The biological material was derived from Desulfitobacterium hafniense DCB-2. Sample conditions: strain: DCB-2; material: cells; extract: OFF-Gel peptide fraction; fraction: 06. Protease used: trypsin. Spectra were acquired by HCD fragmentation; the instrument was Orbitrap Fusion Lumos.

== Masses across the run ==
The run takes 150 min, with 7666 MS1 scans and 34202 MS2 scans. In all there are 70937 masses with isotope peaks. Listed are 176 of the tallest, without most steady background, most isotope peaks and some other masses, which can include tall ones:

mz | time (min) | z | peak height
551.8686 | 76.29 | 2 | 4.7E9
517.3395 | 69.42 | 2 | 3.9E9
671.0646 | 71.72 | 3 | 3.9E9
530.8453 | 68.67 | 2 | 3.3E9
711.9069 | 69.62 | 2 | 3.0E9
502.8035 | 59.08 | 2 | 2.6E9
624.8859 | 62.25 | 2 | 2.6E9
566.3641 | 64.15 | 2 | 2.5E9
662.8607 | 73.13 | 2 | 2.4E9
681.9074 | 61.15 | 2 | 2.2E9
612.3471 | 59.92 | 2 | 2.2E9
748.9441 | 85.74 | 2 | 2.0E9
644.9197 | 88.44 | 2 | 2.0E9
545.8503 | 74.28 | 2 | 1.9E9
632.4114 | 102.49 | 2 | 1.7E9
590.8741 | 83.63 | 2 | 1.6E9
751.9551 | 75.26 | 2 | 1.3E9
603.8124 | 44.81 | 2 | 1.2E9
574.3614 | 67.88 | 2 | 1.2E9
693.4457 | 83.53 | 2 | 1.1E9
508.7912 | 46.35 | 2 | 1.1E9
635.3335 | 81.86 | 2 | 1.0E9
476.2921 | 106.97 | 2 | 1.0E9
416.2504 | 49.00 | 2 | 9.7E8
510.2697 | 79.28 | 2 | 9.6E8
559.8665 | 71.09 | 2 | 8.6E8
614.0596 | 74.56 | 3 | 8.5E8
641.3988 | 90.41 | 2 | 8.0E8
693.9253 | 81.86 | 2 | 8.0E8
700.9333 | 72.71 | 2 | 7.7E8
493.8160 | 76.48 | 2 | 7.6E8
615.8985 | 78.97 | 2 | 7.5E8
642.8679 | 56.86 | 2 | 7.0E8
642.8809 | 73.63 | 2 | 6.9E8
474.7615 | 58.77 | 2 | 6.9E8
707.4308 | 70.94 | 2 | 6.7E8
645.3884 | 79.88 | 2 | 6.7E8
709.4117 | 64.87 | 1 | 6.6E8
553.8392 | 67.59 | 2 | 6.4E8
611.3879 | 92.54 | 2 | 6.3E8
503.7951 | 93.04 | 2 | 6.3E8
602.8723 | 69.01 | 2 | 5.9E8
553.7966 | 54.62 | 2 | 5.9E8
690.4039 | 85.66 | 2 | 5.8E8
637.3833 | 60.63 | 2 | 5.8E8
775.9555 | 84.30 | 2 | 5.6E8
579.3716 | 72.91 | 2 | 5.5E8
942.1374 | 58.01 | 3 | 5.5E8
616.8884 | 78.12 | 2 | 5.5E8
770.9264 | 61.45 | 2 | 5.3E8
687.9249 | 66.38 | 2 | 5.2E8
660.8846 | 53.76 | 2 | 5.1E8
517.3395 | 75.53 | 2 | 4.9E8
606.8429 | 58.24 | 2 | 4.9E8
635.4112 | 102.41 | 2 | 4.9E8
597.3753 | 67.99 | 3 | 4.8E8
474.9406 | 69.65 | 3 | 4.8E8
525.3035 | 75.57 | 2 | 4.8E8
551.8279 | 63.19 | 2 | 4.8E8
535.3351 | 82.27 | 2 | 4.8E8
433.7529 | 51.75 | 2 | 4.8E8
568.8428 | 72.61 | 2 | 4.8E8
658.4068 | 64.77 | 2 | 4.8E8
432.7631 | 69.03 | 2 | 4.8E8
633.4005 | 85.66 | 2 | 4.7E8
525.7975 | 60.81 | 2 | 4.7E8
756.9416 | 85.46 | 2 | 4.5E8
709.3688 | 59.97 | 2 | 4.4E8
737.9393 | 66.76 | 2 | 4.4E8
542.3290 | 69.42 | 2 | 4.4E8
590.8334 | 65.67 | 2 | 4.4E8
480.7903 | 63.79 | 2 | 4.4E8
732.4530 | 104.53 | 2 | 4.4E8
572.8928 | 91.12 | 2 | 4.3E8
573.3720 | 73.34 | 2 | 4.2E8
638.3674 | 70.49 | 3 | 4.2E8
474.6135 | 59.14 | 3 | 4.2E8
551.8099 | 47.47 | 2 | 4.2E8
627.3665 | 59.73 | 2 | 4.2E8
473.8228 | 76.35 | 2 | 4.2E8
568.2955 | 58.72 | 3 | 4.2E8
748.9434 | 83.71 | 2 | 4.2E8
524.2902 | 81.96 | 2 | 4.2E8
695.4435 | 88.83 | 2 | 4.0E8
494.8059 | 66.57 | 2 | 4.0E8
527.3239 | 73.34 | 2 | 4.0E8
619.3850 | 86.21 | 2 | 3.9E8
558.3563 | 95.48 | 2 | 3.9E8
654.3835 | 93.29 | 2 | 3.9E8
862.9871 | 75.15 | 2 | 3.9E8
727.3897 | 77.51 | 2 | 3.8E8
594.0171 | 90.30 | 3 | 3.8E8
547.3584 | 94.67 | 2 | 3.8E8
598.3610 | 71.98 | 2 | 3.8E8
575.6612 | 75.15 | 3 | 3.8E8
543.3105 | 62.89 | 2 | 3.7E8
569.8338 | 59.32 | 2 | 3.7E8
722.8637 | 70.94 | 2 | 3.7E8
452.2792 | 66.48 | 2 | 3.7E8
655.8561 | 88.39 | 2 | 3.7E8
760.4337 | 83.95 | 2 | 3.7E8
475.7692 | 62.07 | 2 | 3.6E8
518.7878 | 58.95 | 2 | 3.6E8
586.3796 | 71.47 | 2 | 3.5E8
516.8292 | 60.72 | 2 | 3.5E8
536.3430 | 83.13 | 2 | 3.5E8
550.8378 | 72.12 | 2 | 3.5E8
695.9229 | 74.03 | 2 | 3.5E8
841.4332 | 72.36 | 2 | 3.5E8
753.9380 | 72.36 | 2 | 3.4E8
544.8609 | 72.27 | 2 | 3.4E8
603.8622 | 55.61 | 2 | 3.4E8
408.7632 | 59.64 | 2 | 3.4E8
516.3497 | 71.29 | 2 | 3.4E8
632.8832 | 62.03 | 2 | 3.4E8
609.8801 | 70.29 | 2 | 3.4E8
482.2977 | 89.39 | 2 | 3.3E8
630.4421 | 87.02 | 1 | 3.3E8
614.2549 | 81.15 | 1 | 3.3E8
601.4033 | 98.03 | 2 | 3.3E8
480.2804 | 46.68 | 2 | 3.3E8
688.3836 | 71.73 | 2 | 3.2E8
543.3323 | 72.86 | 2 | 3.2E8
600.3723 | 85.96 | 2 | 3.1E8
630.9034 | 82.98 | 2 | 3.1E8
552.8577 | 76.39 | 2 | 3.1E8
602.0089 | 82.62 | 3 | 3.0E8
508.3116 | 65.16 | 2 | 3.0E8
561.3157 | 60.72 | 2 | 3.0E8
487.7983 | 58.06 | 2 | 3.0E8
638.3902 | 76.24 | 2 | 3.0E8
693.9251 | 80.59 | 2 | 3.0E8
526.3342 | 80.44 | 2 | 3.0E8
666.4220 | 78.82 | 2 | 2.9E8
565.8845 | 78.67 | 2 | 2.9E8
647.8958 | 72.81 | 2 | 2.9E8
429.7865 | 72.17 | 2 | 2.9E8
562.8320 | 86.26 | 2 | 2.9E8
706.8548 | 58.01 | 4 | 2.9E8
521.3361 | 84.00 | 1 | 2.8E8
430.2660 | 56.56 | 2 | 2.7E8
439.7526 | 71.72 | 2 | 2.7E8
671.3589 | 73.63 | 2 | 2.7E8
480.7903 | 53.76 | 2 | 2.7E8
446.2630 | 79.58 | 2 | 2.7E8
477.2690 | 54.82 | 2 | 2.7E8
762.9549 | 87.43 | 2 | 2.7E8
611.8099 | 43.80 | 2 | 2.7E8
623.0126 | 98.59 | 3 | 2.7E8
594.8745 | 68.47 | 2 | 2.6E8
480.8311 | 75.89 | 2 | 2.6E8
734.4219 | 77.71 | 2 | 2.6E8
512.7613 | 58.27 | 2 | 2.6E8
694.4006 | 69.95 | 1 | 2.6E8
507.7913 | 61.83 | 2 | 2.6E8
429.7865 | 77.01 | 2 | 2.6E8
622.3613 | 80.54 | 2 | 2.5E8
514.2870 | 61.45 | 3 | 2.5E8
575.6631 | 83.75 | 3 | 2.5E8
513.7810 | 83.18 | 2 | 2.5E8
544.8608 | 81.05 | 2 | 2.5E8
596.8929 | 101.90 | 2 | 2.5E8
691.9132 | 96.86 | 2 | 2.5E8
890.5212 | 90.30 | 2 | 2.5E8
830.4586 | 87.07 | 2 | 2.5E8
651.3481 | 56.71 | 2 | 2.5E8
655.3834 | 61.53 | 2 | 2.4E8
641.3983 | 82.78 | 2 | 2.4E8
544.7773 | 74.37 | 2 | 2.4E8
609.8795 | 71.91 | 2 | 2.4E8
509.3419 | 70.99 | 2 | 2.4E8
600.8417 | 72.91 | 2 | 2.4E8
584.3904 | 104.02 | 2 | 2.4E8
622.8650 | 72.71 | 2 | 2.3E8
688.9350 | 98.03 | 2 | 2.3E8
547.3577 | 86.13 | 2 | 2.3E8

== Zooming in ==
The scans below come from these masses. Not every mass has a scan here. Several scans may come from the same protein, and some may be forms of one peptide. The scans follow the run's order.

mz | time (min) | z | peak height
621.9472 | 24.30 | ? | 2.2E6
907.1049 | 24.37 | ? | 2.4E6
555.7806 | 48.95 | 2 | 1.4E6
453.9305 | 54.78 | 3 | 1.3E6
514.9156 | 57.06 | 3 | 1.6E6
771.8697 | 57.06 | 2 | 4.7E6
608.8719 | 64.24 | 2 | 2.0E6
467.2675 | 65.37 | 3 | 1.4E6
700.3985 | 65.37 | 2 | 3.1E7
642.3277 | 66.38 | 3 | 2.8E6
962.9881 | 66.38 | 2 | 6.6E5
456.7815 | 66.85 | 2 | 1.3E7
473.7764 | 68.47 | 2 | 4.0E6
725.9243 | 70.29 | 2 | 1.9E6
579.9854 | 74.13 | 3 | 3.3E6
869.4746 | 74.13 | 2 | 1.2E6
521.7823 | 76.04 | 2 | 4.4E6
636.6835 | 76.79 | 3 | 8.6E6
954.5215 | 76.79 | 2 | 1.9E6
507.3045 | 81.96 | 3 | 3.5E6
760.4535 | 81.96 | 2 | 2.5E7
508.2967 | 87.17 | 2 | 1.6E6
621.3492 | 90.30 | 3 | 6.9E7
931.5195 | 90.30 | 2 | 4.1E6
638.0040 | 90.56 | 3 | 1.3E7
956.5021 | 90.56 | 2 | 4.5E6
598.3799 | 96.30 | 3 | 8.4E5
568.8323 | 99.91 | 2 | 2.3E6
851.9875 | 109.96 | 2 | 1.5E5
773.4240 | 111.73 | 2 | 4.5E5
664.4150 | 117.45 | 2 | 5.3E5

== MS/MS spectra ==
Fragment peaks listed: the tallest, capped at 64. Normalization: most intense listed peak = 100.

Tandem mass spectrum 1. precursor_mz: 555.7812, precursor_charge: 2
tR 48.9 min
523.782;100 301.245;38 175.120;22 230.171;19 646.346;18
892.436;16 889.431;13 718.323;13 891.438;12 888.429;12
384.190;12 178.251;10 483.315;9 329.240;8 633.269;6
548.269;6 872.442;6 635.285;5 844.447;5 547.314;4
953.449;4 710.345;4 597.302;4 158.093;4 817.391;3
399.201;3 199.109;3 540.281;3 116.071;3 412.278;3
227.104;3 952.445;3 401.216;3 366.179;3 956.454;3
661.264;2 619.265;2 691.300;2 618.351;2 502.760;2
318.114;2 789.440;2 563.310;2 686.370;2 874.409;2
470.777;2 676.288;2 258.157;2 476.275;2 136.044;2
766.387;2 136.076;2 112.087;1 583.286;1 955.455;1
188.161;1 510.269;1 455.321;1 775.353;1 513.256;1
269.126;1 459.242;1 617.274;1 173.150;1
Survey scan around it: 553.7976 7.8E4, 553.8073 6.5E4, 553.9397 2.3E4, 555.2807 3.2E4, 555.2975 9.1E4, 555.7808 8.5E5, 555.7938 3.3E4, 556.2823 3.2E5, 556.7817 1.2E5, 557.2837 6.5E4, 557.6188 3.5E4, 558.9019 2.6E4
Rank 1: [TMT6plex]-VM[Oxidation]AM[Dioxidation]PER (high)
From: Electron transfer flavoprotein alpha/beta-subunit (Dhaf_2775, B8FX80)
Assignments: immonium R-NH3 = 112.09 | y1-NH3 = 158.09 | y1 = 175.12 | intact tag = 230.17 | a1 = 301.25 | b1 = 329.24 | y3-NH3 = 384.19 | y3 = 401.22 | b2-CH4SO = 412.28 | b2 = 476.28 | b3-CH4SO = 483.32 | precursor-CH4SO(2+) = 523.78 | b3 = 547.31 | y5-H2O = 617.27 | y5 = 635.29 | b4-CH4SO = 646.35 | b4 = 710.35 | y6-CH4SO = 718.32 | b6-CH4SO = 872.44

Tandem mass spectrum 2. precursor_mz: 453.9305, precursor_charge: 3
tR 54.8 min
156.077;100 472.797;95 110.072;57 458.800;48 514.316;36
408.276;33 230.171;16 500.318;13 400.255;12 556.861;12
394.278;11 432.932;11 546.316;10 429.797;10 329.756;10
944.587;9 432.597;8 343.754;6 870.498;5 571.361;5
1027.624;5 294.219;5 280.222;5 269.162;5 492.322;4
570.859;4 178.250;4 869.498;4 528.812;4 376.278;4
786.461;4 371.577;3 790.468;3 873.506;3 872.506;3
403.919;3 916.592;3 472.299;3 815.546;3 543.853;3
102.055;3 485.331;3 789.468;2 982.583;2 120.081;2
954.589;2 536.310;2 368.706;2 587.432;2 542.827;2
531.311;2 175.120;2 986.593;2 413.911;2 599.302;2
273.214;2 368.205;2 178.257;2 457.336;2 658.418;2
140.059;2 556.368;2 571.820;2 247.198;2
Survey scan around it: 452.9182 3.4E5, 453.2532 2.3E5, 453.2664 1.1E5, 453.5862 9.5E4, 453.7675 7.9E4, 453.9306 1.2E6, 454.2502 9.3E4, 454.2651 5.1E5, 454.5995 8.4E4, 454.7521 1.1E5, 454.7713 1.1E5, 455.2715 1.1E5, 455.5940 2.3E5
Rank 1: [TMT6plex]-K[TMT6plex]VEEM[Oxidation]IH (very high)
From: Methyl-accepting chemotaxis sensory transducer with Cache sensor (Dhaf_3478, B8FQ35)
Assignments: immonium E = 102.06 | immonium H = 110.07 | y1 = 156.08 | intact tag = 230.17 | y2 = 269.16 | b1(2+) = 294.22 | b2(2+) = 343.75 | b3(2+) = 408.28 | precursor-CH4SO(3+) = 432.60 | precursor-CH4SO(3+) isotope = 432.93 | b4(2+) = 472.80 | b5(2+) = 546.32 | b1 = 587.43 | b3 = 815.55 | a4 = 916.59 | b4 = 944.59 | b5-CH4SO = 1027.62

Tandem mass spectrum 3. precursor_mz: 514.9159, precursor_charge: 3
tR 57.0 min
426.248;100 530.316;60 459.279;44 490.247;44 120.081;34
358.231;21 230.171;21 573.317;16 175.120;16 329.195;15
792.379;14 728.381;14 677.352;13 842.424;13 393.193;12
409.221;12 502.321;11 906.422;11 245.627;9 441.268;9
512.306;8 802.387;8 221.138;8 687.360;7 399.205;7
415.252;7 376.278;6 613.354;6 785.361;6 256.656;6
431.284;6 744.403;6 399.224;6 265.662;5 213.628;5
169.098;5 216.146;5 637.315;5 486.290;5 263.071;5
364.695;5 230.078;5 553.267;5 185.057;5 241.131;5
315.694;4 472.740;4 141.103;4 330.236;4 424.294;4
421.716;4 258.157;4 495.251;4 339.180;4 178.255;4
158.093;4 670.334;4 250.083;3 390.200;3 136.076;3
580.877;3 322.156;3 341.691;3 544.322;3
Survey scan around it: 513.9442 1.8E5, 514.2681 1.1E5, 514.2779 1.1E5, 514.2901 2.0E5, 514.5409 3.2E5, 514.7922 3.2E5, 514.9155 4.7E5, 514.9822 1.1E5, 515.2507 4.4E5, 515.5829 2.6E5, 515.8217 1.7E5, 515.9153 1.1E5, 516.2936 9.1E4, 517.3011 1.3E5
Rank 1: [TMT6plex]-QTAM[Oxidation]DNFPAM[Oxidation]R (very high)
From: Extracellular solute-binding protein family 3 (Dhaf_2296, B8FT93)
Assignments: immonium F = 120.08 | int. PA-CO = 141.10 | y1-NH3 = 158.09 | int. PA = 169.10 | y1 = 175.12 | y4-CH4SO(2+) = 213.63 | int. DN = 230.08 | intact tag = 230.17 | y4(2+) = 245.63 | y2-CH4SO = 258.16 | int. M[Oxidation]D = 263.07 | y2 = 322.16 | y3-CH4SO = 329.20 | a1 = 330.24 | b1 = 358.23 | y3 = 393.19 | y4-CH4SO = 426.25 | a2 = 431.28 | b2-H2O = 441.27 | b2 = 459.28 | y4 = 490.25 | a3 = 502.32 | b3-H2O = 512.31 | b3 = 530.32 | y5-CH4SO = 573.32 | b4-CH4SO = 613.35 | y5 = 637.32 | b4 = 677.35 | y6-CH4SO = 687.36 | b5-CH4SO = 728.38 | b5 = 792.38 | y7-CH4SO = 802.39 | b6-CH4SO = 842.42 | b6 = 906.42

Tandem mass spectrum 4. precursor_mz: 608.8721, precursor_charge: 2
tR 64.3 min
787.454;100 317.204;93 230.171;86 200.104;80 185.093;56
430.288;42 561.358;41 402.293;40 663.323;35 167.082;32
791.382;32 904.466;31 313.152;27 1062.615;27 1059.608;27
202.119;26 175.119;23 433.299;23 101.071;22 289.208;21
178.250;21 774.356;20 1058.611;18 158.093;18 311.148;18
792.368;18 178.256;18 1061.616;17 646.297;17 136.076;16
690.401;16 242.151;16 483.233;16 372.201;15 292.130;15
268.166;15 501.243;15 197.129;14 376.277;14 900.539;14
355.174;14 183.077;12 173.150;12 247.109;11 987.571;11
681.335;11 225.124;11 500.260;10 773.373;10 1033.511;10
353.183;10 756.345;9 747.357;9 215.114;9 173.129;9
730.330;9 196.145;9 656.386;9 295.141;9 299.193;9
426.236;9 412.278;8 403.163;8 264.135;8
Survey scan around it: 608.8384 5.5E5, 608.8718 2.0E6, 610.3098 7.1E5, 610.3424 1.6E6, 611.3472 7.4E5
Rank 1: [TMT6plex]-SLPEGAGK[TMT6plex] (very high)
From: Electron transfer flavoprotein alpha/beta-subunit (Dhaf_2775, B8FX80)
Assignments: intact tag = 230.17 | a1 = 289.21 | b1 = 317.20 | y1 = 376.28 | a2 = 402.29 | b2-H2O = 412.28 | b2 = 430.29 | y2 = 433.30 | y4 = 561.36 | b4 = 656.39 | y5 = 690.40 | y6 = 787.45 | y7 = 900.54

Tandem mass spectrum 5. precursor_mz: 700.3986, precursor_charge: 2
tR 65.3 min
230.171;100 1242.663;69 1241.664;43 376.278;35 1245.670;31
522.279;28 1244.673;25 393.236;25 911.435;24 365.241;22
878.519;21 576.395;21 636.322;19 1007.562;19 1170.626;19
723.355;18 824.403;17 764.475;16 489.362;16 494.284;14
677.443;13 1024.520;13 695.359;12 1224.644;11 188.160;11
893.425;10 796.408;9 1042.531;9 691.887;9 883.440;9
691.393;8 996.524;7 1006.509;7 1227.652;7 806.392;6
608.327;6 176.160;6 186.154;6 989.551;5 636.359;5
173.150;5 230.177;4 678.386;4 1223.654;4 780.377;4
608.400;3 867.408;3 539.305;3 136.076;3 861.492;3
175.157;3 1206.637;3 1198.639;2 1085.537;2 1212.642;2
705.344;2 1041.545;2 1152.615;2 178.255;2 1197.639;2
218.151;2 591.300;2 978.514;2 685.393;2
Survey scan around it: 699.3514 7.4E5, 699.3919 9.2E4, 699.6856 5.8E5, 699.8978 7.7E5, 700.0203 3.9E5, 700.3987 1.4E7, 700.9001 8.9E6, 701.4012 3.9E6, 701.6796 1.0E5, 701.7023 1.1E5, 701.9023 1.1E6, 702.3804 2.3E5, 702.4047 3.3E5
Rank 1: [TMT6plex]-YENSTSLK[TMT6plex] (very high)
From: Extracellular solute-binding protein family 3 (Dhaf_2296, B8FT93)
Assignments: immonium Y = 136.08 | intact tag = 230.17 | a1 = 365.24 | y1 = 376.28 | b1 = 393.24 | y2 = 489.36 | a2 = 494.28 | b2 = 522.28 | y3 = 576.40 | a3 = 608.33 | b3 = 636.32 | y4 = 677.44 | precursor-H2O(2+) = 691.39 | precursor-NH3(2+) = 691.89 | a4 = 695.36 | b4-H2O = 705.34 | b4 = 723.36 | y5 = 764.48 | a5 = 796.41 | b5-H2O = 806.39 | b5 = 824.40 | y6-NH3 = 861.49 | y6 = 878.52 | a6 = 883.44 | b6-H2O = 893.43 | b6 = 911.44 | y7-H2O = 989.55 | a7 = 996.52 | b7-H2O = 1006.51 | y7 = 1007.56 | b7 = 1024.52

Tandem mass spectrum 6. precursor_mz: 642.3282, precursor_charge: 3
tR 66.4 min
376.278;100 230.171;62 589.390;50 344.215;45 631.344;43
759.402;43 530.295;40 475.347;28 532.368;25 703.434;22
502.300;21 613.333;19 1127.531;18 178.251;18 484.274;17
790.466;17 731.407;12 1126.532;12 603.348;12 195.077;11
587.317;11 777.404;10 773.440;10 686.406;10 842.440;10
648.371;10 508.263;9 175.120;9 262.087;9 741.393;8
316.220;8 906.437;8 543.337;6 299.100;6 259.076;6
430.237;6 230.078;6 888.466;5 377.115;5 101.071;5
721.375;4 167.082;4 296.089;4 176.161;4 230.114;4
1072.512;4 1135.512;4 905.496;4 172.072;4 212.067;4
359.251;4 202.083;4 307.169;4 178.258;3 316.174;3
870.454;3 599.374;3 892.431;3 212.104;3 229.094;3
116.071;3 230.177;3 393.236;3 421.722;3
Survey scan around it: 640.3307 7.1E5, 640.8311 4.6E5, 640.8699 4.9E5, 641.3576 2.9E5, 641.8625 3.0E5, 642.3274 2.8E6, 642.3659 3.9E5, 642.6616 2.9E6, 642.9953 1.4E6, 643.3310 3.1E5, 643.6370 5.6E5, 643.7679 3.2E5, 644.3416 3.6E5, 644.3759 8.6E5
Rank 1: [TMT6plex]-NWTQM[Oxidation]NDSNGGVK[TMT6plex] (very high)
From: Extracellular solute-binding protein family 3 (Dhaf_2296, B8FT93)
Assignments: immonium Q = 101.07 | int. NG = 172.07 | int. SN = 202.08 | int. TQ-H2O = 212.10 | int. NGG = 229.09 | int. ND = 230.08 | int. TQ = 230.11 | intact tag = 230.17 | int. M[Oxidation]N = 262.09 | a1 = 316.22 | b1 = 344.22 | y1-NH3 = 359.25 | y1 = 376.28 | int. M[Oxidation]ND = 377.12 | y2 = 475.35 | a2 = 502.30 | b2 = 530.30 | y3 = 532.37 | y4 = 589.39 | a3 = 603.35 | b3-H2O = 613.33 | b3 = 631.34 | y5-NH3 = 686.41 | y5 = 703.43 | a4 = 731.41 | b4-H2O = 741.39 | b4 = 759.40 | y6-NH3 = 773.44 | y6 = 790.47 | b5-CH4SO = 842.44 | y7-NH3 = 888.47 | y7 = 905.50 | b5 = 906.44 | b7 = 1135.51

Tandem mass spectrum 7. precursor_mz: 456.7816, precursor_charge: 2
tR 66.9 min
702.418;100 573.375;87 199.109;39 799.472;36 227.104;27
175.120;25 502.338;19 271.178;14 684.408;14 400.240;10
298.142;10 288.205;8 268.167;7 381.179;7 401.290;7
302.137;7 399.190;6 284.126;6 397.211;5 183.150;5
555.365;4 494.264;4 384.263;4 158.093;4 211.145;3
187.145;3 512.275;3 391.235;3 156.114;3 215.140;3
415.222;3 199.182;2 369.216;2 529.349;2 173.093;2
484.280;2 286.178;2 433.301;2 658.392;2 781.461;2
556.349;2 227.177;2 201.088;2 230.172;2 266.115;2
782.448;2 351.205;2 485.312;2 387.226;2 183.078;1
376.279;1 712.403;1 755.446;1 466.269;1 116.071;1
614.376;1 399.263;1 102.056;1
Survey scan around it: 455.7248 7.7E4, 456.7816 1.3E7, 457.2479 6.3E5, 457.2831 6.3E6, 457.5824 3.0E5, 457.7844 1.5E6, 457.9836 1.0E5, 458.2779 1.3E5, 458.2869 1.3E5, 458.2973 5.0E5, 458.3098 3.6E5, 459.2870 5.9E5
Rank 1: IPEATIIR (very high)
From: Redox-sensing transcriptional repressor Rex (rex, B8FVF9)
Assignments: immonium E = 102.06 | y1-NH3 = 158.09 | int. AT = 173.09 | y1 = 175.12 | int. EA-H2O = 183.08 | a2 = 183.15 | int. TI-CO = 187.15 | int. PE-CO = 199.11 | int. II-CO = 199.18 | int. EA = 201.09 | b2 = 211.15 | int. TI = 215.14 | int. PE = 227.10 | int. II = 227.18 | int. ATI-H2O = 268.17 | y2-NH3 = 271.18 | int. EAT-H2O = 284.13 | int. ATI = 286.18 | y2 = 288.21 | int. PEA = 298.14 | int. EAT = 302.14 | y3-NH3 = 384.26 | y7-H2O(2+) = 391.24 | int. PEAT = 399.19 | int. ATII = 399.26 | y7(2+) = 400.24 | y3 = 401.29 | int. EATI = 415.22 | a5 = 484.28 | y4-NH3 = 485.31 | b5-H2O = 494.26 | y4 = 502.34 | b5 = 512.28 | y5-H2O = 555.37 | y5-NH3 = 556.35 | y5 = 573.38 | y6-H2O = 684.41 | y6 = 702.42 | y7-H2O = 781.46 | y7-NH3 = 782.45 | y7 = 799.47

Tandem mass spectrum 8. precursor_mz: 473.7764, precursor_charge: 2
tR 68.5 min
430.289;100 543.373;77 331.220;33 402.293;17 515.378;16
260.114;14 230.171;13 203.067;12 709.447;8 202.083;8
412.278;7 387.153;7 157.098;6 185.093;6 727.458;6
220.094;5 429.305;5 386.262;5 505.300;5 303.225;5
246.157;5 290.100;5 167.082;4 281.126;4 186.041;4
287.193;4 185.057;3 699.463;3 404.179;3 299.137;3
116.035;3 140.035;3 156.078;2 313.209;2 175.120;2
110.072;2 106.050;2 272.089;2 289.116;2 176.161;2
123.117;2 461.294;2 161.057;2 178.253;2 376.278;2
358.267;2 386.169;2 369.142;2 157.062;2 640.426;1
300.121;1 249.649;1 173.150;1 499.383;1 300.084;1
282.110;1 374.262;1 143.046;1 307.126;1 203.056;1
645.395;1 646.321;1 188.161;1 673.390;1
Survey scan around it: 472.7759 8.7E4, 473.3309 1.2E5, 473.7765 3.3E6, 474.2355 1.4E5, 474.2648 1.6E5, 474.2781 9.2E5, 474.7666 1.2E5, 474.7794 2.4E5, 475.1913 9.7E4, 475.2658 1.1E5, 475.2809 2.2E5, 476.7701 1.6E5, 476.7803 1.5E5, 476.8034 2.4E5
Rank 1: [TMT6plex]-TVIPSNS (very high)
From: Uncharacterized protein (Dhaf_4653, B8FXP9)
Assignments: y1 = 106.05 | int. PS-CO = 157.10 | int. PS-H2O = 167.08 | int. PS = 185.09 | y2-H2O = 202.08 | y2-NH3 = 203.07 | y2 = 220.09 | intact tag = 230.17 | int. PSN-H2O = 281.13 | y3-H2O = 289.12 | y3-NH3 = 290.10 | int. PSN = 299.14 | a1 = 303.23 | y3 = 307.13 | b1 = 331.22 | y4-H2O = 386.17 | y4-NH3 = 387.15 | a2 = 402.29 | y4 = 404.18 | b2-H2O = 412.28 | b2 = 430.29 | a3 = 515.38 | b3 = 543.37 | b4 = 640.43 | a5 = 699.46 | b5-H2O = 709.45 | b5 = 727.46

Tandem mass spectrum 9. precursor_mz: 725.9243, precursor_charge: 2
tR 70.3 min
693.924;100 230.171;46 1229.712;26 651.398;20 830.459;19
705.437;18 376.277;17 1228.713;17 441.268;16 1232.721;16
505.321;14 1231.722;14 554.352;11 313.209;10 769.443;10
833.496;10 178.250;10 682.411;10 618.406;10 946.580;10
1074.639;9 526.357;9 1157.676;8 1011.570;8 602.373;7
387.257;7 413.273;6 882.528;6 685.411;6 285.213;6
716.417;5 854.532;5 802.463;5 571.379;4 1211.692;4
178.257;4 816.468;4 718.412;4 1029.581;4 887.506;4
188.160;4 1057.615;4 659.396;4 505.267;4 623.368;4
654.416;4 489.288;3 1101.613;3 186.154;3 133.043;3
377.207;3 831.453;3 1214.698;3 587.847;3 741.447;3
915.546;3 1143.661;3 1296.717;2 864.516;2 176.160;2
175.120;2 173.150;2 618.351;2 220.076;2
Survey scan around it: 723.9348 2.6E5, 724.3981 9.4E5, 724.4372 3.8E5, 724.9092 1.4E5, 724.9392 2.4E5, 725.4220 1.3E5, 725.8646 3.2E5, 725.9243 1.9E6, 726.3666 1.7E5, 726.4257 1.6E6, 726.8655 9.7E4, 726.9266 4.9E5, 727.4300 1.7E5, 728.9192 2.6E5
Rank 1: [TMT6plex]-M[Oxidation]QLQSIEK[TMT6plex] (very high)
From: Diguanylate cyclase (Dhaf_3290, B8G2F8)
Assignments: intact tag = 230.17 | y1 = 376.28 | b1 = 377.21 | b2-CH4SO = 441.27 | b2 = 505.27 | y2 = 505.32 | b3-CH4SO = 554.35 | b3 = 618.35 | y3 = 618.41 | b4-CH4SO = 682.41 | precursor-CH4SO(2+) = 693.92 | y4 = 705.44 | b5-CH4SO = 769.44 | y5-NH3 = 816.47 | y5 = 833.50 | b6-CH4SO = 882.53 | y6 = 946.58 | b7-CH4SO = 1011.57 | y7-NH3 = 1057.62 | y7 = 1074.64

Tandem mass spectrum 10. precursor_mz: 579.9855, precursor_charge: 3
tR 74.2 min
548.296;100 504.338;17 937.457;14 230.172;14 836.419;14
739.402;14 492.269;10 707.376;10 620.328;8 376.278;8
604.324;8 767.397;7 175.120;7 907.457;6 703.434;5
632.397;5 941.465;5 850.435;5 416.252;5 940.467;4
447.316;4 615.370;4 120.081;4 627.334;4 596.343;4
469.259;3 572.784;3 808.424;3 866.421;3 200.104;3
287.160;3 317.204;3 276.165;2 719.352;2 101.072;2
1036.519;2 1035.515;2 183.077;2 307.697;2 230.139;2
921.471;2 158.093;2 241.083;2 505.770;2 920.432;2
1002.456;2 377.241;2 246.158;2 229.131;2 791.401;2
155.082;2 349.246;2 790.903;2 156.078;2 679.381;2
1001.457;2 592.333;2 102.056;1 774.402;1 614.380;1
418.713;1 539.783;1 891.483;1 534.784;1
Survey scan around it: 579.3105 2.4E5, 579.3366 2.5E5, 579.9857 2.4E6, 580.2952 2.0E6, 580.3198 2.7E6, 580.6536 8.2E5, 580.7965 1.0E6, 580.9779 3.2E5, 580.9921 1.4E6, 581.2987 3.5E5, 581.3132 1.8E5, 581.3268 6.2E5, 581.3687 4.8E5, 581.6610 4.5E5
Rank 1: [TMT6plex]-WYQEAQAQGAK[TMT6plex] (very high)
From: Molybdopterin oxidoreductase (Dhaf_3471, B8FQ28)
Assignments: immonium Q = 101.07 | immonium E = 102.06 | intact tag = 230.17 | y1 = 376.28 | b1 = 416.25 | y2 = 447.32 | y3 = 504.34 | y4-NH3 = 615.37 | y4 = 632.40 | a3 = 679.38 | y5 = 703.43 | b3 = 707.38 | a4 = 808.42 | b4 = 836.42 | b5 = 907.46 | b6 = 1035.52 | b6 isotope = 1036.52

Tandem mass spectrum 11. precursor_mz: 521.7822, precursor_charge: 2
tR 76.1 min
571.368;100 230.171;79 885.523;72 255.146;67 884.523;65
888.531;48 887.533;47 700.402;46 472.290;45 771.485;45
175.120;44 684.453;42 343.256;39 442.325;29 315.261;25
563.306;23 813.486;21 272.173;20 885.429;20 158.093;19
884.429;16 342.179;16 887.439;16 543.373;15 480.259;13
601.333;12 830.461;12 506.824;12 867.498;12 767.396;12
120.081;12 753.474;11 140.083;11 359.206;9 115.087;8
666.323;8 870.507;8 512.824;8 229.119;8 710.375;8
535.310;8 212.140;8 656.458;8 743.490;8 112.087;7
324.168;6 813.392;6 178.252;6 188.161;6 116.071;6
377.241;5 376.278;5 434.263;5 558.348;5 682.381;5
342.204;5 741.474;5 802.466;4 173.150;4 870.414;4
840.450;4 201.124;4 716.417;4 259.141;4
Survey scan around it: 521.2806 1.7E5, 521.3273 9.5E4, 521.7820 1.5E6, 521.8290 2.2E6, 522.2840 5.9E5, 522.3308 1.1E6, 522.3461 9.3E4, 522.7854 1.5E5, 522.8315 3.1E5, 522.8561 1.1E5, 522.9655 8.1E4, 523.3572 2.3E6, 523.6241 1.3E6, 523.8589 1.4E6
Rank 1: [TMT6plex]-FGEFGTR (moderate)
From: Redox-sensing transcriptional repressor Rex (rex, B8FVF9), if the peptide is right
Assignments: immonium R-NH3 = 112.09 | immonium F = 120.08 | y1-NH3 = 158.09 | y1 = 175.12 | intact tag = 230.17 | y2-NH3 = 259.14 | b1 = 377.24 | b2 = 434.26 | y4 = 480.26 | a3 = 535.31 | b3 = 563.31 | y6 = 666.32 | a4 = 682.38 | b4 = 710.38 | b5 = 767.40

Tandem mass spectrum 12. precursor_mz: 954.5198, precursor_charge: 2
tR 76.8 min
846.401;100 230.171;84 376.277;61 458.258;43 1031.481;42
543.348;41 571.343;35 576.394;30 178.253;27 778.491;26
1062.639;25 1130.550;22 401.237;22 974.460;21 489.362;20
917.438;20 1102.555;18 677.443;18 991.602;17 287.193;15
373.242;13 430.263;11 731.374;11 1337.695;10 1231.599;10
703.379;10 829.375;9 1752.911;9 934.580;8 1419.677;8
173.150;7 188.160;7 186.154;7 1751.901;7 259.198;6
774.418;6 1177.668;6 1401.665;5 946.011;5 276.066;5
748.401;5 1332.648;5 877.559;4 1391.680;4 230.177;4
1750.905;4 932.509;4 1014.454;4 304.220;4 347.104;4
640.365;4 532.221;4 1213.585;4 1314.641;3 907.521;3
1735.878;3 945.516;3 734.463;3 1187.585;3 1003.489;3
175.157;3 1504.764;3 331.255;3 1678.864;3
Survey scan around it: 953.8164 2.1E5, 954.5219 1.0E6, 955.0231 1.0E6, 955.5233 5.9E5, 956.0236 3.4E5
Rank 1: [TMT6plex]-GNGIC[Carbamidomethyl]DAGGVTTSIK[TMT6plex] (very high)
From: Molybdopterin oxidoreductase (Dhaf_3471, B8FQ28)
Assignments: intact tag = 230.17 | a1 = 259.20 | int. C[Carbamidomethyl]D = 276.07 | b1 = 287.19 | int. C[Carbamidomethyl]DA = 347.10 | a2 = 373.24 | y1 = 376.28 | b2 = 401.24 | a3 = 430.26 | b3 = 458.26 | y2 = 489.36 | a4 = 543.35 | b4 = 571.34 | y3 = 576.39 | y4 = 677.44 | a5 = 703.38 | b5 = 731.37 | y5 = 778.49 | b6-NH3 = 829.38 | b6 = 846.40 | y6 = 877.56 | b7 = 917.44 | y7 = 934.58 | precursor-H2O(2+) = 945.52 | precursor-NH3(2+) = 946.01 | b8 = 974.46 | y8 = 991.60 | a9 = 1003.49 | b9-NH3 = 1014.45 | b9 = 1031.48 | y9 = 1062.64 | a10 = 1102.56 | b10 = 1130.55 | y10 = 1177.67 | b11-H2O = 1213.59 | b11 = 1231.60 | b12-H2O = 1314.64 | b12 = 1332.65 | y11 = 1337.70 | a13 = 1391.68 | b13-H2O = 1401.67 | b13 = 1419.68

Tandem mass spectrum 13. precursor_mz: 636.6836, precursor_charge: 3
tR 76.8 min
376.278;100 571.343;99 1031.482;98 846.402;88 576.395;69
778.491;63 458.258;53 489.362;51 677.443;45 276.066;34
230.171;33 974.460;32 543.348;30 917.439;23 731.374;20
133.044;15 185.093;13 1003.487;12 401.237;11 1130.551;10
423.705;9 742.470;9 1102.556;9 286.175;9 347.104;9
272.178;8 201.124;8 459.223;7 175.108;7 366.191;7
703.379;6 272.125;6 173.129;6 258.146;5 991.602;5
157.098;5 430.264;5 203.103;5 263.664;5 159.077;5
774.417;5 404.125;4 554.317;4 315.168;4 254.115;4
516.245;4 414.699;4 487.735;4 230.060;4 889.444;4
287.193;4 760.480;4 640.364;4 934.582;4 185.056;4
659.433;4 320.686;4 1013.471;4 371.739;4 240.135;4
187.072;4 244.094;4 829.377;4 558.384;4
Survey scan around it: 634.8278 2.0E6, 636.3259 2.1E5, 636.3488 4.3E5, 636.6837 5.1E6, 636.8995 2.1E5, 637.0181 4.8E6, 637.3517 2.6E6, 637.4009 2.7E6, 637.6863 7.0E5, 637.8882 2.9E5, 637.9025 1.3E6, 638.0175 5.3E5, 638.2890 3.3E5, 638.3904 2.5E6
Same neutral mass as scan 12, in a different charge state and at about the same time. The peaks in common include scan 12's b10, y1, y2, y3, y4, y5, y7 and y8.
Rank 1: [TMT6plex]-GNGIC[Carbamidomethyl]DAGGVTTSIK[TMT6plex] (very high)
From: Molybdopterin oxidoreductase (Dhaf_3471, B8FQ28)
Assignments: immonium C(cam) = 133.04 | int. GV = 157.10 | int. DA-CO = 159.08 | int. VT-CO = 173.13 | int. TT-CO = 175.11 | int. TT-H2O = 185.09 | int. DA = 187.07 | int. VT = 201.12 | int. TT = 203.10 | intact tag = 230.17 | int. GVT-H2O = 240.14 | int. DAG = 244.09 | int. GVT = 258.15 | int. C[Carbamidomethyl]D = 276.07 | b1 = 287.19 | int. GGVT = 315.17 | int. C[Carbamidomethyl]DA = 347.10 | y1 = 376.28 | b2 = 401.24 | int. C[Carbamidomethyl]DAG = 404.13 | a3 = 430.26 | b3 = 458.26 | y2 = 489.36 | a4 = 543.35 | b4-NH3 = 554.32 | y3-H2O = 558.38 | b4 = 571.34 | y3 = 576.40 | y4-H2O = 659.43 | y4 = 677.44 | a5 = 703.38 | b5 = 731.37 | y5-H2O = 760.48 | y5 = 778.49 | b6-NH3 = 829.38 | b6 = 846.40 | a7 = 889.44 | b7 = 917.44 | y7 = 934.58 | b8 = 974.46 | y8 = 991.60 | a9 = 1003.49 | b9-H2O = 1013.47 | b9 = 1031.48 | a10 = 1102.56 | b10 = 1130.55

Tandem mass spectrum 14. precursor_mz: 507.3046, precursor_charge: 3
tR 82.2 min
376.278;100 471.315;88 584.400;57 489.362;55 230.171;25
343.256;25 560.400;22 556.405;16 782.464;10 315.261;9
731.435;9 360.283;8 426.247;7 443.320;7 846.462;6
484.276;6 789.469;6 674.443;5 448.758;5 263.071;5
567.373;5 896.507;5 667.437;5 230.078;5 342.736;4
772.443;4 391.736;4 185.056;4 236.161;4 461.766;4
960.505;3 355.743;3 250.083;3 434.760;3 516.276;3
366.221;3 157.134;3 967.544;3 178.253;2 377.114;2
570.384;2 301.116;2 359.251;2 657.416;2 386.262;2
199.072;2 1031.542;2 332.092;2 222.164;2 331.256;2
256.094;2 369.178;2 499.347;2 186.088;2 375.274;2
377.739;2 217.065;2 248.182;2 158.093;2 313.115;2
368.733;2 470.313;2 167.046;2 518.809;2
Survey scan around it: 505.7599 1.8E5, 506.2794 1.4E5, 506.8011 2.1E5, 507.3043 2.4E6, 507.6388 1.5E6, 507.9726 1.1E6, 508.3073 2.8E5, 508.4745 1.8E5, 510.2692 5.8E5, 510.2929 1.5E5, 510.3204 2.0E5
Rank 1: [TMT6plex]-IQIM[Oxidation]DNAIK[TMT6plex] (very high)
From: Extracellular solute-binding protein family 3 (Dhaf_2296, B8FT93)
Assignments: int. NA-CO = 158.09 | int. NA = 186.09 | int. DN = 230.08 | intact tag = 230.17 | int. M[Oxidation]D = 263.07 | int. DNA = 301.12 | a1 = 315.26 | b1 = 343.26 | y1-NH3 = 359.25 | y1 = 376.28 | int. M[Oxidation]DN = 377.11 | a2 = 443.32 | b2 = 471.32 | y2 = 489.36 | a3 = 556.41 | y3 = 560.40 | b3-NH3 = 567.37 | b3 = 584.40 | y4-NH3 = 657.42 | b4-CH4SO = 667.44 | y4 = 674.44 | b4 = 731.44 | y5-NH3 = 772.44 | b5-CH4SO = 782.46 | y5 = 789.47 | b5 = 846.46 | b6-CH4SO = 896.51 | b6 = 960.51 | b7-CH4SO = 967.54 | b7 = 1031.54

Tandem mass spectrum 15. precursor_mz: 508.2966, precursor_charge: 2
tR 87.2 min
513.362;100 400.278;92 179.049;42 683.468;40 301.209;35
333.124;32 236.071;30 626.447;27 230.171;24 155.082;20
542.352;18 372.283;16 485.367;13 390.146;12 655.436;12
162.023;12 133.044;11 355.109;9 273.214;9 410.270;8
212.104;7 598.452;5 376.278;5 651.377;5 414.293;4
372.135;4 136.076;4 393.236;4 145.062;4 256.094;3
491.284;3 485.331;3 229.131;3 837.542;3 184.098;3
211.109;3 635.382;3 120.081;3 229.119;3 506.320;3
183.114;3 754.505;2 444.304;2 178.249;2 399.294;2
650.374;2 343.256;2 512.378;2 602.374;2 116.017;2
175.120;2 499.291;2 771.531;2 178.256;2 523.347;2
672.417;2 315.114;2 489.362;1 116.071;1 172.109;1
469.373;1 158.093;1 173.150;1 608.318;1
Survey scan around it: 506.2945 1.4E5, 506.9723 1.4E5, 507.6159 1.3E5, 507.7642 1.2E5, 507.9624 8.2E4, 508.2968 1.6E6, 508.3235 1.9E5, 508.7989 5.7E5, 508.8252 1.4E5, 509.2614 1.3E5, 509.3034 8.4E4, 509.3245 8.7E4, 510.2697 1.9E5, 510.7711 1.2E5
Rank 1: [TMT6plex]-AVIIGPGC[Carbamidomethyl] (very high)
From: Electron transfer flavoprotein alpha/beta-subunit (Dhaf_2775, B8FX80)
Assignments: immonium C(cam) = 133.04 | int. GP = 155.08 | y1 = 179.05 | int. GPG = 212.10 | intact tag = 230.17 | y2 = 236.07 | a1 = 273.21 | b1 = 301.21 | y3-H2O = 315.11 | y3 = 333.12 | y4-H2O = 372.14 | a2 = 372.28 | y4 = 390.15 | b2 = 400.28 | a3 = 485.37 | precursor-H2O(2+) = 499.29 | b3 = 513.36 | a4 = 598.45 | b4 = 626.45 | b5 = 683.47 | b7 = 837.54

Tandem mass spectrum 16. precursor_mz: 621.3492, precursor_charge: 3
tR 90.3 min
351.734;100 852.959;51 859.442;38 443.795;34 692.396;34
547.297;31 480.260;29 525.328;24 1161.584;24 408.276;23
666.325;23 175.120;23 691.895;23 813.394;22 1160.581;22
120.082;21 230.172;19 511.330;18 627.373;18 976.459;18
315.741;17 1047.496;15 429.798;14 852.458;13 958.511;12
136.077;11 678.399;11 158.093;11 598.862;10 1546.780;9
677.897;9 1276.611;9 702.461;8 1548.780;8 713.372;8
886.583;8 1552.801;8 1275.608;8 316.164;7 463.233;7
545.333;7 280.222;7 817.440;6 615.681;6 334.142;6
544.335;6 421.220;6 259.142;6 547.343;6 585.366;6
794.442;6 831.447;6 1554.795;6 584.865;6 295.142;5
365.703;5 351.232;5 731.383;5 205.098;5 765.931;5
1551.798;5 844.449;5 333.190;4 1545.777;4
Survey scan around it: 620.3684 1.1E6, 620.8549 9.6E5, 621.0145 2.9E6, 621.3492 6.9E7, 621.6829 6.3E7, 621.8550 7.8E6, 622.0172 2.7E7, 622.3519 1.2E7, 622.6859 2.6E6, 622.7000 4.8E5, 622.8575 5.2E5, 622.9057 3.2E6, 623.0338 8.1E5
Rank 1: [TMT6plex]-K[TMT6plex]DLAYFGEFGTR (very high)
From: Redox-sensing transcriptional repressor Rex (rex, B8FVF9)
Assignments: immonium F = 120.08 | immonium Y = 136.08 | y1-NH3 = 158.09 | y1 = 175.12 | int. FG = 205.10 | intact tag = 230.17 | y2-NH3 = 259.14 | y3-NH3 = 316.16 | y3 = 333.19 | int. FGE = 334.14 | b2(2+) = 351.73 | b3(2+) = 408.28 | b4(2+) = 443.80 | y4-NH3 = 463.23 | y4 = 480.26 | b5(2+) = 525.33 | b6(2+) = 598.86 | b7(2+) = 627.37 | y6 = 666.33 | b8(2+) = 691.90 | b8(2+) isotope = 692.40 | b2 = 702.46 | y7 = 813.39 | b4 = 886.58 | y8 = 976.46 | y9 = 1047.50 | y10 = 1160.58 | y10 isotope = 1161.58 | y11 = 1275.61 | y11 isotope = 1276.61

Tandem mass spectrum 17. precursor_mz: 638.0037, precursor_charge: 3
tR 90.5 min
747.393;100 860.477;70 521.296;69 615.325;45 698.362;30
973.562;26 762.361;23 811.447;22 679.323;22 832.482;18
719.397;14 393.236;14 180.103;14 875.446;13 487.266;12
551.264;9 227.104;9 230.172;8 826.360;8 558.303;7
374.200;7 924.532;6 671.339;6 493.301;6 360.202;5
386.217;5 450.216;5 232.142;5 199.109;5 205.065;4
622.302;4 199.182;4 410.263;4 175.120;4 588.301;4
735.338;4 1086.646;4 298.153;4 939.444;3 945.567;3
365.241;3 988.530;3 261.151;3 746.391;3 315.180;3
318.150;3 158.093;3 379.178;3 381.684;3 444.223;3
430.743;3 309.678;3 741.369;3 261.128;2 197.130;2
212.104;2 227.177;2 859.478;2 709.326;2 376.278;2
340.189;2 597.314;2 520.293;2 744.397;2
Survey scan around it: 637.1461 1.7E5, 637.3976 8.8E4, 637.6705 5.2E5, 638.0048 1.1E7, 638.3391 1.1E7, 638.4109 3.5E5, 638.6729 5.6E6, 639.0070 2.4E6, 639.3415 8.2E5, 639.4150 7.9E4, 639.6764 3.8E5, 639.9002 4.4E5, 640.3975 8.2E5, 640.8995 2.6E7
Rank 1: [TMT6plex]-YQPEIILM[Oxidation]GATAM[Oxidation]GR (very high)
From: Electron transfer flavoprotein alpha/beta-subunit (Dhaf_2775, B8FX80)
Assignments: y1-NH3 = 158.09 | y1 = 175.12 | int. PE-CO = 199.11 | int. II-CO = 199.18 | int. M[Oxidation]G = 205.07 | int. PE = 227.10 | int. II = 227.18 | intact tag = 230.17 | y2 = 232.14 | int. LM[Oxidation] = 261.13 | y3-CH4SO = 315.18 | int. LM[Oxidation]G = 318.15 | int. PEI = 340.19 | a1 = 365.24 | y3 = 379.18 | y4-CH4SO = 386.22 | b1 = 393.24 | y4 = 450.22 | y5-CH4SO = 487.27 | a2 = 493.30 | b2 = 521.30 | y5 = 551.26 | y6-CH4SO = 558.30 | y7-CH4SO = 615.33 | y6 = 622.30 | y7 = 679.32 | a4 = 719.40 | b4 = 747.39 | y8-CH4SO = 762.36 | y8 = 826.36 | a5 = 832.48 | b5 = 860.48 | y9-CH4SO = 875.45 | y9 = 939.44 | a6 = 945.57 | b6 = 973.56 | y10-CH4SO = 988.53 | b7 = 1086.65

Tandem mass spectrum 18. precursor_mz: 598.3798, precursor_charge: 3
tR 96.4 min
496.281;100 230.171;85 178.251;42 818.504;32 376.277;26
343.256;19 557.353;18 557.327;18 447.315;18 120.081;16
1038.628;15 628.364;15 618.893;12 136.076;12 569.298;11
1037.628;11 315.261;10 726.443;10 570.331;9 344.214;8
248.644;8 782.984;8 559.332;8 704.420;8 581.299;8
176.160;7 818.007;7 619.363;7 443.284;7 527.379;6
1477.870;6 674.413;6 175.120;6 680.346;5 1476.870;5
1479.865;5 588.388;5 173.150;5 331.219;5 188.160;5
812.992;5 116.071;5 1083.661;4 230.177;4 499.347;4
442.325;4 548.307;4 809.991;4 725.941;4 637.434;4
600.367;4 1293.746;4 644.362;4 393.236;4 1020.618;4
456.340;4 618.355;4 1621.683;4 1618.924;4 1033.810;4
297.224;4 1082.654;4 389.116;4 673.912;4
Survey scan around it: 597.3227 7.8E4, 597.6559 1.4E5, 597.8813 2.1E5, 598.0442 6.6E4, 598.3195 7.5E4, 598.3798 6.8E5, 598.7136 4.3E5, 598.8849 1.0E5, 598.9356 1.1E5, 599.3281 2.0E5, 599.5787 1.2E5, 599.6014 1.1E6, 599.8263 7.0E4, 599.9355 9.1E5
Rank 1: [TMT6plex]-IVDFIK[TMT6plex]GDAK[TMT6plex] (very high)
From: Electron transfer flavoprotein alpha/beta-subunit (Dhaf_2775, B8FX80)
Assignments: immonium F = 120.08 | intact tag = 230.17 | a1 = 315.26 | b1 = 343.26 | y1 = 376.28 | b2 = 442.33 | y2 = 447.32 | b3 = 557.35 | y7(2+) = 618.89 | y4 = 619.36 | b8(2+) = 673.91 | b8(2+) isotope = 674.41 | b4 = 704.42 | y9(2+) = 725.94

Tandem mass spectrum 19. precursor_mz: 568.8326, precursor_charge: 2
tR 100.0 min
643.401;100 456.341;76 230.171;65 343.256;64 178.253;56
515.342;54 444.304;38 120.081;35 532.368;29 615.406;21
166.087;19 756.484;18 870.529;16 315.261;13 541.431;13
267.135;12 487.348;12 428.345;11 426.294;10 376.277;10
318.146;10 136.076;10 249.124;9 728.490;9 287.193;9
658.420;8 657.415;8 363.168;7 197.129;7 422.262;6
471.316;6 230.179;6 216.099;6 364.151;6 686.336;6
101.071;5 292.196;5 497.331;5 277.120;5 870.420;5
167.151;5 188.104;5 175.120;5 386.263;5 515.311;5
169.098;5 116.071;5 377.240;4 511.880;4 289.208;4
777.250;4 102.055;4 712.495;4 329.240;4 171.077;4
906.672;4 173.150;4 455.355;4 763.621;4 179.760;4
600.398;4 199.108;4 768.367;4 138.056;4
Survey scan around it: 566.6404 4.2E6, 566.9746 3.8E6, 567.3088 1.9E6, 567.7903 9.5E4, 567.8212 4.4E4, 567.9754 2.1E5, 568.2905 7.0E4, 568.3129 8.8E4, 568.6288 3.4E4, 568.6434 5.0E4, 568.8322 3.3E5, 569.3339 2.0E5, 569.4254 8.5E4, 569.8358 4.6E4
Rank 1: [TMT6plex]-ITAQLNTF (very high)
From: Extracellular solute-binding protein family 3 (Dhaf_2296, B8FT93)
Assignments: immonium Q = 101.07 | immonium F = 120.08 | y1 = 166.09 | int. NT-CO = 188.10 | int. NT = 216.10 | intact tag = 230.17 | y2-H2O = 249.12 | y2 = 267.14 | a1 = 315.26 | b1 = 343.26 | y3-H2O = 363.17 | y3-NH3 = 364.15 | b2-H2O = 426.29 | b2 = 444.30 | a3 = 487.35 | b3-H2O = 497.33 | b3 = 515.34 | a4 = 615.41 | b4 = 643.40 | a5 = 728.49 | b5 = 756.48 | b6 = 870.53

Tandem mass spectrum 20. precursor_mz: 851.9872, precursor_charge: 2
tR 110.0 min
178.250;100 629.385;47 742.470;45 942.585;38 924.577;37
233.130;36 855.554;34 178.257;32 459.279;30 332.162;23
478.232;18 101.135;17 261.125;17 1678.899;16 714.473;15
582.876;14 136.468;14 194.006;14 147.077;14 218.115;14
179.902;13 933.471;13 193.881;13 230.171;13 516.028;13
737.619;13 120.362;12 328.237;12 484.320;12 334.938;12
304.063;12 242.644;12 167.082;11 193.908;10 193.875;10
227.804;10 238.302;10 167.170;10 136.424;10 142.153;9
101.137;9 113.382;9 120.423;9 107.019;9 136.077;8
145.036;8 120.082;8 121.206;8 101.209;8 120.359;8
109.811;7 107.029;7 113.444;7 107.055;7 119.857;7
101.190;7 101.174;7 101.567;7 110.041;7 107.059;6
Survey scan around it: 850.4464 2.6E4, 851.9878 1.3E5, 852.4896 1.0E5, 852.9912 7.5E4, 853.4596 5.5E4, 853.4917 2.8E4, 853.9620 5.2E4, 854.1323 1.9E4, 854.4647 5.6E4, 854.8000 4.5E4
Rank 1: [TMT6plex]-TQIGIISVPSPYAQ (very high)
From: Redox-sensing transcriptional repressor Rex (rex, B8FVF9)
Assignments: immonium Y = 136.08 | y1 = 147.08 | y2 = 218.12 | intact tag = 230.17 | int. PYA = 332.16 | b2 = 459.28 | y4 = 478.23 | b4 = 629.39 | a5 = 714.47 | b5 = 742.47 | b6 = 855.55 | b7-H2O = 924.58 | b7 = 942.59

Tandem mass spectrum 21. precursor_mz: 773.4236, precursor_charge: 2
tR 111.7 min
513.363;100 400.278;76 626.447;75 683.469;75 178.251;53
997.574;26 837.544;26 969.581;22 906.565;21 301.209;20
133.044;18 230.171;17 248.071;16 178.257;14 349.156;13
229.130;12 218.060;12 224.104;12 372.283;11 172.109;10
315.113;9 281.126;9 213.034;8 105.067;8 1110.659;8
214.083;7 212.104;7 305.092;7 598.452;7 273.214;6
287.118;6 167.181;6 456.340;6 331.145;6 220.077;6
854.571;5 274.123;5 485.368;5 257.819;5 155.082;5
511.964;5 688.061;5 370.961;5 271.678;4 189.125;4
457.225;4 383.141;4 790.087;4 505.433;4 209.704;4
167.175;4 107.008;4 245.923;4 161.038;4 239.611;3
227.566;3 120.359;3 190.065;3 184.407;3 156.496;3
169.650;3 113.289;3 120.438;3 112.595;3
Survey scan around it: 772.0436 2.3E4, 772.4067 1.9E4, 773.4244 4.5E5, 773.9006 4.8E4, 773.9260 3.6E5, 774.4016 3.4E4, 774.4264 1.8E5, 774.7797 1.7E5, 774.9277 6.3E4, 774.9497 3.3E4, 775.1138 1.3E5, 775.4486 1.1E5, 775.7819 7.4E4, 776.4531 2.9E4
Against scan 15, this peptide measures about 530.25 Da heavier. Recurring here: scan 15's b1, b2, b3, b4, b5 and b7.
Rank 1: [TMT6plex]-AVIIGPGC[Carbamidomethyl]ISC[Carbamidomethyl]GL (very high)
From: Electron transfer flavoprotein alpha/beta-subunit (Dhaf_2775, B8FX80)
Assignments: immonium C(cam) = 133.04 | int. GP = 155.08 | y2 = 189.13 | int. GC[Carbamidomethyl]-CO = 190.07 | int. GPG = 212.10 | int. GC[Carbamidomethyl] = 218.06 | int. SC[Carbamidomethyl]-CO = 220.08 | intact tag = 230.17 | int. SC[Carbamidomethyl] = 248.07 | a1 = 273.21 | int. C[Carbamidomethyl]I = 274.12 | b1 = 301.21 | int. SC[Carbamidomethyl]G = 305.09 | int. PGC[Carbamidomethyl] = 315.11 | y3-H2O = 331.15 | y3 = 349.16 | a2 = 372.28 | b2 = 400.28 | a3 = 485.37 | b3 = 513.36 | a4 = 598.45 | b4 = 626.45 | b5 = 683.47 | b7 = 837.54 | a8 = 969.58 | b8 = 997.57 | b9 = 1110.66

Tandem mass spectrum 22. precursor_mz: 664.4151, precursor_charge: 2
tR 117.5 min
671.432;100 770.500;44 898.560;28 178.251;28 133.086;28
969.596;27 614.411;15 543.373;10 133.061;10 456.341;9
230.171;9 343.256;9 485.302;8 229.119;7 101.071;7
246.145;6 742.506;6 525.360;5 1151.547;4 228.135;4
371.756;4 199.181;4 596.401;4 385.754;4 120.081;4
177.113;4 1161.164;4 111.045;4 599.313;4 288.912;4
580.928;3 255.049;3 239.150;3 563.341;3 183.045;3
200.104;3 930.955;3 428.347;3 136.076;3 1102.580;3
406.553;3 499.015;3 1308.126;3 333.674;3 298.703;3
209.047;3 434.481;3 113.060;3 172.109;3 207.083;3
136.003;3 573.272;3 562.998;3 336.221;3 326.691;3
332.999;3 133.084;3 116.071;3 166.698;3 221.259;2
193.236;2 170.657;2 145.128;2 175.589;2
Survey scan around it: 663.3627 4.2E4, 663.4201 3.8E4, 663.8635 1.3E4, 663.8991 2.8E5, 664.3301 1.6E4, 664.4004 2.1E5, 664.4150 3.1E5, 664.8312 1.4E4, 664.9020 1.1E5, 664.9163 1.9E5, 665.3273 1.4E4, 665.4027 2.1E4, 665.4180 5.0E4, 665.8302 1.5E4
Rank 1: [TMT6plex]-LISAGVQAILN (very high)
From: Redox-sensing transcriptional repressor Rex (rex, B8FVF9)
Assignments: immonium Q = 101.07 | y1 = 133.06 | int. QA-CO = 172.11 | int. QA = 200.10 | y2-H2O = 228.14 | y2-NH3 = 229.12 | intact tag = 230.17 | y2 = 246.15 | b1 = 343.26 | a2 = 428.35 | b2 = 456.34 | b3-H2O = 525.36 | b3 = 543.37 | b4-H2O = 596.40 | b4 = 614.41 | b5 = 671.43 | a6 = 742.51 | b6 = 770.50 | b7 = 898.56 | b8 = 969.60

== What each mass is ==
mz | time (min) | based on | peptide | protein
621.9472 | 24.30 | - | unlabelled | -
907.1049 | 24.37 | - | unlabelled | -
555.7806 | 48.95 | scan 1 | [TMT6plex]-VM[Oxidation]AM[Dioxidation]PER | Electron transfer flavoprotein alpha/beta-subunit (B8FX80)
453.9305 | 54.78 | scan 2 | [TMT6plex]-K[TMT6plex]VEEM[Oxidation]IH | Methyl-accepting chemotaxis sensory transducer with Cache sensor (B8FQ35)
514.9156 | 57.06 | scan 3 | [TMT6plex]-QTAM[Oxidation]DNFPAM[Oxidation]R | Extracellular solute-binding protein family 3 (B8FT93)
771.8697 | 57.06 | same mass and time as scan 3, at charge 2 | [TMT6plex]-QTAM[Oxidation]DNFPAM[Oxidation]R | Extracellular solute-binding protein family 3 (B8FT93)
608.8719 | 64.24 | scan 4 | [TMT6plex]-SLPEGAGK[TMT6plex] | Electron transfer flavoprotein alpha/beta-subunit (B8FX80)
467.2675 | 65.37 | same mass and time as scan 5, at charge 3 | [TMT6plex]-YENSTSLK[TMT6plex] | Extracellular solute-binding protein family 3 (B8FT93)
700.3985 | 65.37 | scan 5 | [TMT6plex]-YENSTSLK[TMT6plex] | Extracellular solute-binding protein family 3 (B8FT93)
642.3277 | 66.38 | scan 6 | [TMT6plex]-NWTQM[Oxidation]NDSNGGVK[TMT6plex] | Extracellular solute-binding protein family 3 (B8FT93)
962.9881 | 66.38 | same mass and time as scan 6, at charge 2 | [TMT6plex]-NWTQM[Oxidation]NDSNGGVK[TMT6plex] | Extracellular solute-binding protein family 3 (B8FT93)
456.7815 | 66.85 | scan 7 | IPEATIIR | rex
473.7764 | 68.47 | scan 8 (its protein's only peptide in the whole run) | [TMT6plex]-TVIPSNS | Uncharacterized protein (B8FXP9) (rests on one peptide)
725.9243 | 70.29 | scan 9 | [TMT6plex]-M[Oxidation]QLQSIEK[TMT6plex] | Diguanylate cyclase (B8G2F8)
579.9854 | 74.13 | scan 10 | [TMT6plex]-WYQEAQAQGAK[TMT6plex] | Molybdopterin oxidoreductase (B8FQ28)
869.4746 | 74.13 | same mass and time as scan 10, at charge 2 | [TMT6plex]-WYQEAQAQGAK[TMT6plex] | Molybdopterin oxidoreductase (B8FQ28)
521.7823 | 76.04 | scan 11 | [TMT6plex]-FGEFGTR (uncertain) | rex, if the peptide is right
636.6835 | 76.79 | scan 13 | [TMT6plex]-GNGIC[Carbamidomethyl]DAGGVTTSIK[TMT6plex] | Molybdopterin oxidoreductase (B8FQ28)
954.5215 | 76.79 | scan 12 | [TMT6plex]-GNGIC[Carbamidomethyl]DAGGVTTSIK[TMT6plex] | Molybdopterin oxidoreductase (B8FQ28)
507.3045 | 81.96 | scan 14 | [TMT6plex]-IQIM[Oxidation]DNAIK[TMT6plex] | Extracellular solute-binding protein family 3 (B8FT93)
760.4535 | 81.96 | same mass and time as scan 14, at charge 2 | [TMT6plex]-IQIM[Oxidation]DNAIK[TMT6plex] | Extracellular solute-binding protein family 3 (B8FT93)
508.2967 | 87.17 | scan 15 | [TMT6plex]-AVIIGPGC[Carbamidomethyl] | Electron transfer flavoprotein alpha/beta-subunit (B8FX80)
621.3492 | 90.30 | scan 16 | [TMT6plex]-K[TMT6plex]DLAYFGEFGTR | rex
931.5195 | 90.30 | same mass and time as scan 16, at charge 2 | [TMT6plex]-K[TMT6plex]DLAYFGEFGTR | rex
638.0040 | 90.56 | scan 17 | [TMT6plex]-YQPEIILM[Oxidation]GATAM[Oxidation]GR | Electron transfer flavoprotein alpha/beta-subunit (B8FX80)
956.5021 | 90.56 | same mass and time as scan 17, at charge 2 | [TMT6plex]-YQPEIILM[Oxidation]GATAM[Oxidation]GR | Electron transfer flavoprotein alpha/beta-subunit (B8FX80)
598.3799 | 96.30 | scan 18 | [TMT6plex]-IVDFIK[TMT6plex]GDAK[TMT6plex] | Electron transfer flavoprotein alpha/beta-subunit (B8FX80)
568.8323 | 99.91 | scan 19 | [TMT6plex]-ITAQLNTF | Extracellular solute-binding protein family 3 (B8FT93)
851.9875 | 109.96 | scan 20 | [TMT6plex]-TQIGIISVPSPYAQ | rex
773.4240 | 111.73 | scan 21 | [TMT6plex]-AVIIGPGC[Carbamidomethyl]ISC[Carbamidomethyl]GL | Electron transfer flavoprotein alpha/beta-subunit (B8FX80)
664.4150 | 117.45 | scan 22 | [TMT6plex]-LISAGVQAILN | rex

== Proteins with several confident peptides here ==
- Scans 1, 4, 15, 17, 18 and 21: 6 peptides of Electron transfer flavoprotein alpha/beta-subunit (Dhaf_2775, B8FX80). These scans cover residues 2-14, 54-61, 182-196, 257-263 and 287-296 of its 428 residues.
- Scans 3, 5, 6, 14 and 19: 5 peptides of Extracellular solute-binding protein family 3 (Dhaf_2296, B8FT93). These scans cover residues 54-66, 150-157, 164-171, 185-195 and 268-276 of its 282 residues.
- Scans 7, 16, 20 and 22: 4 peptides of Redox-sensing transcriptional repressor Rex (rex, B8FVF9). These scans cover residues 6-13, 50-61, 146-159 and 165-175 of its 210 residues. Scan 11 may belong here too.
- Scans 10, 12 and 13: 2 peptides of Molybdopterin oxidoreductase (Dhaf_3471, B8FQ28). These scans cover residues 229-239 and 427-441 of its 778 residues.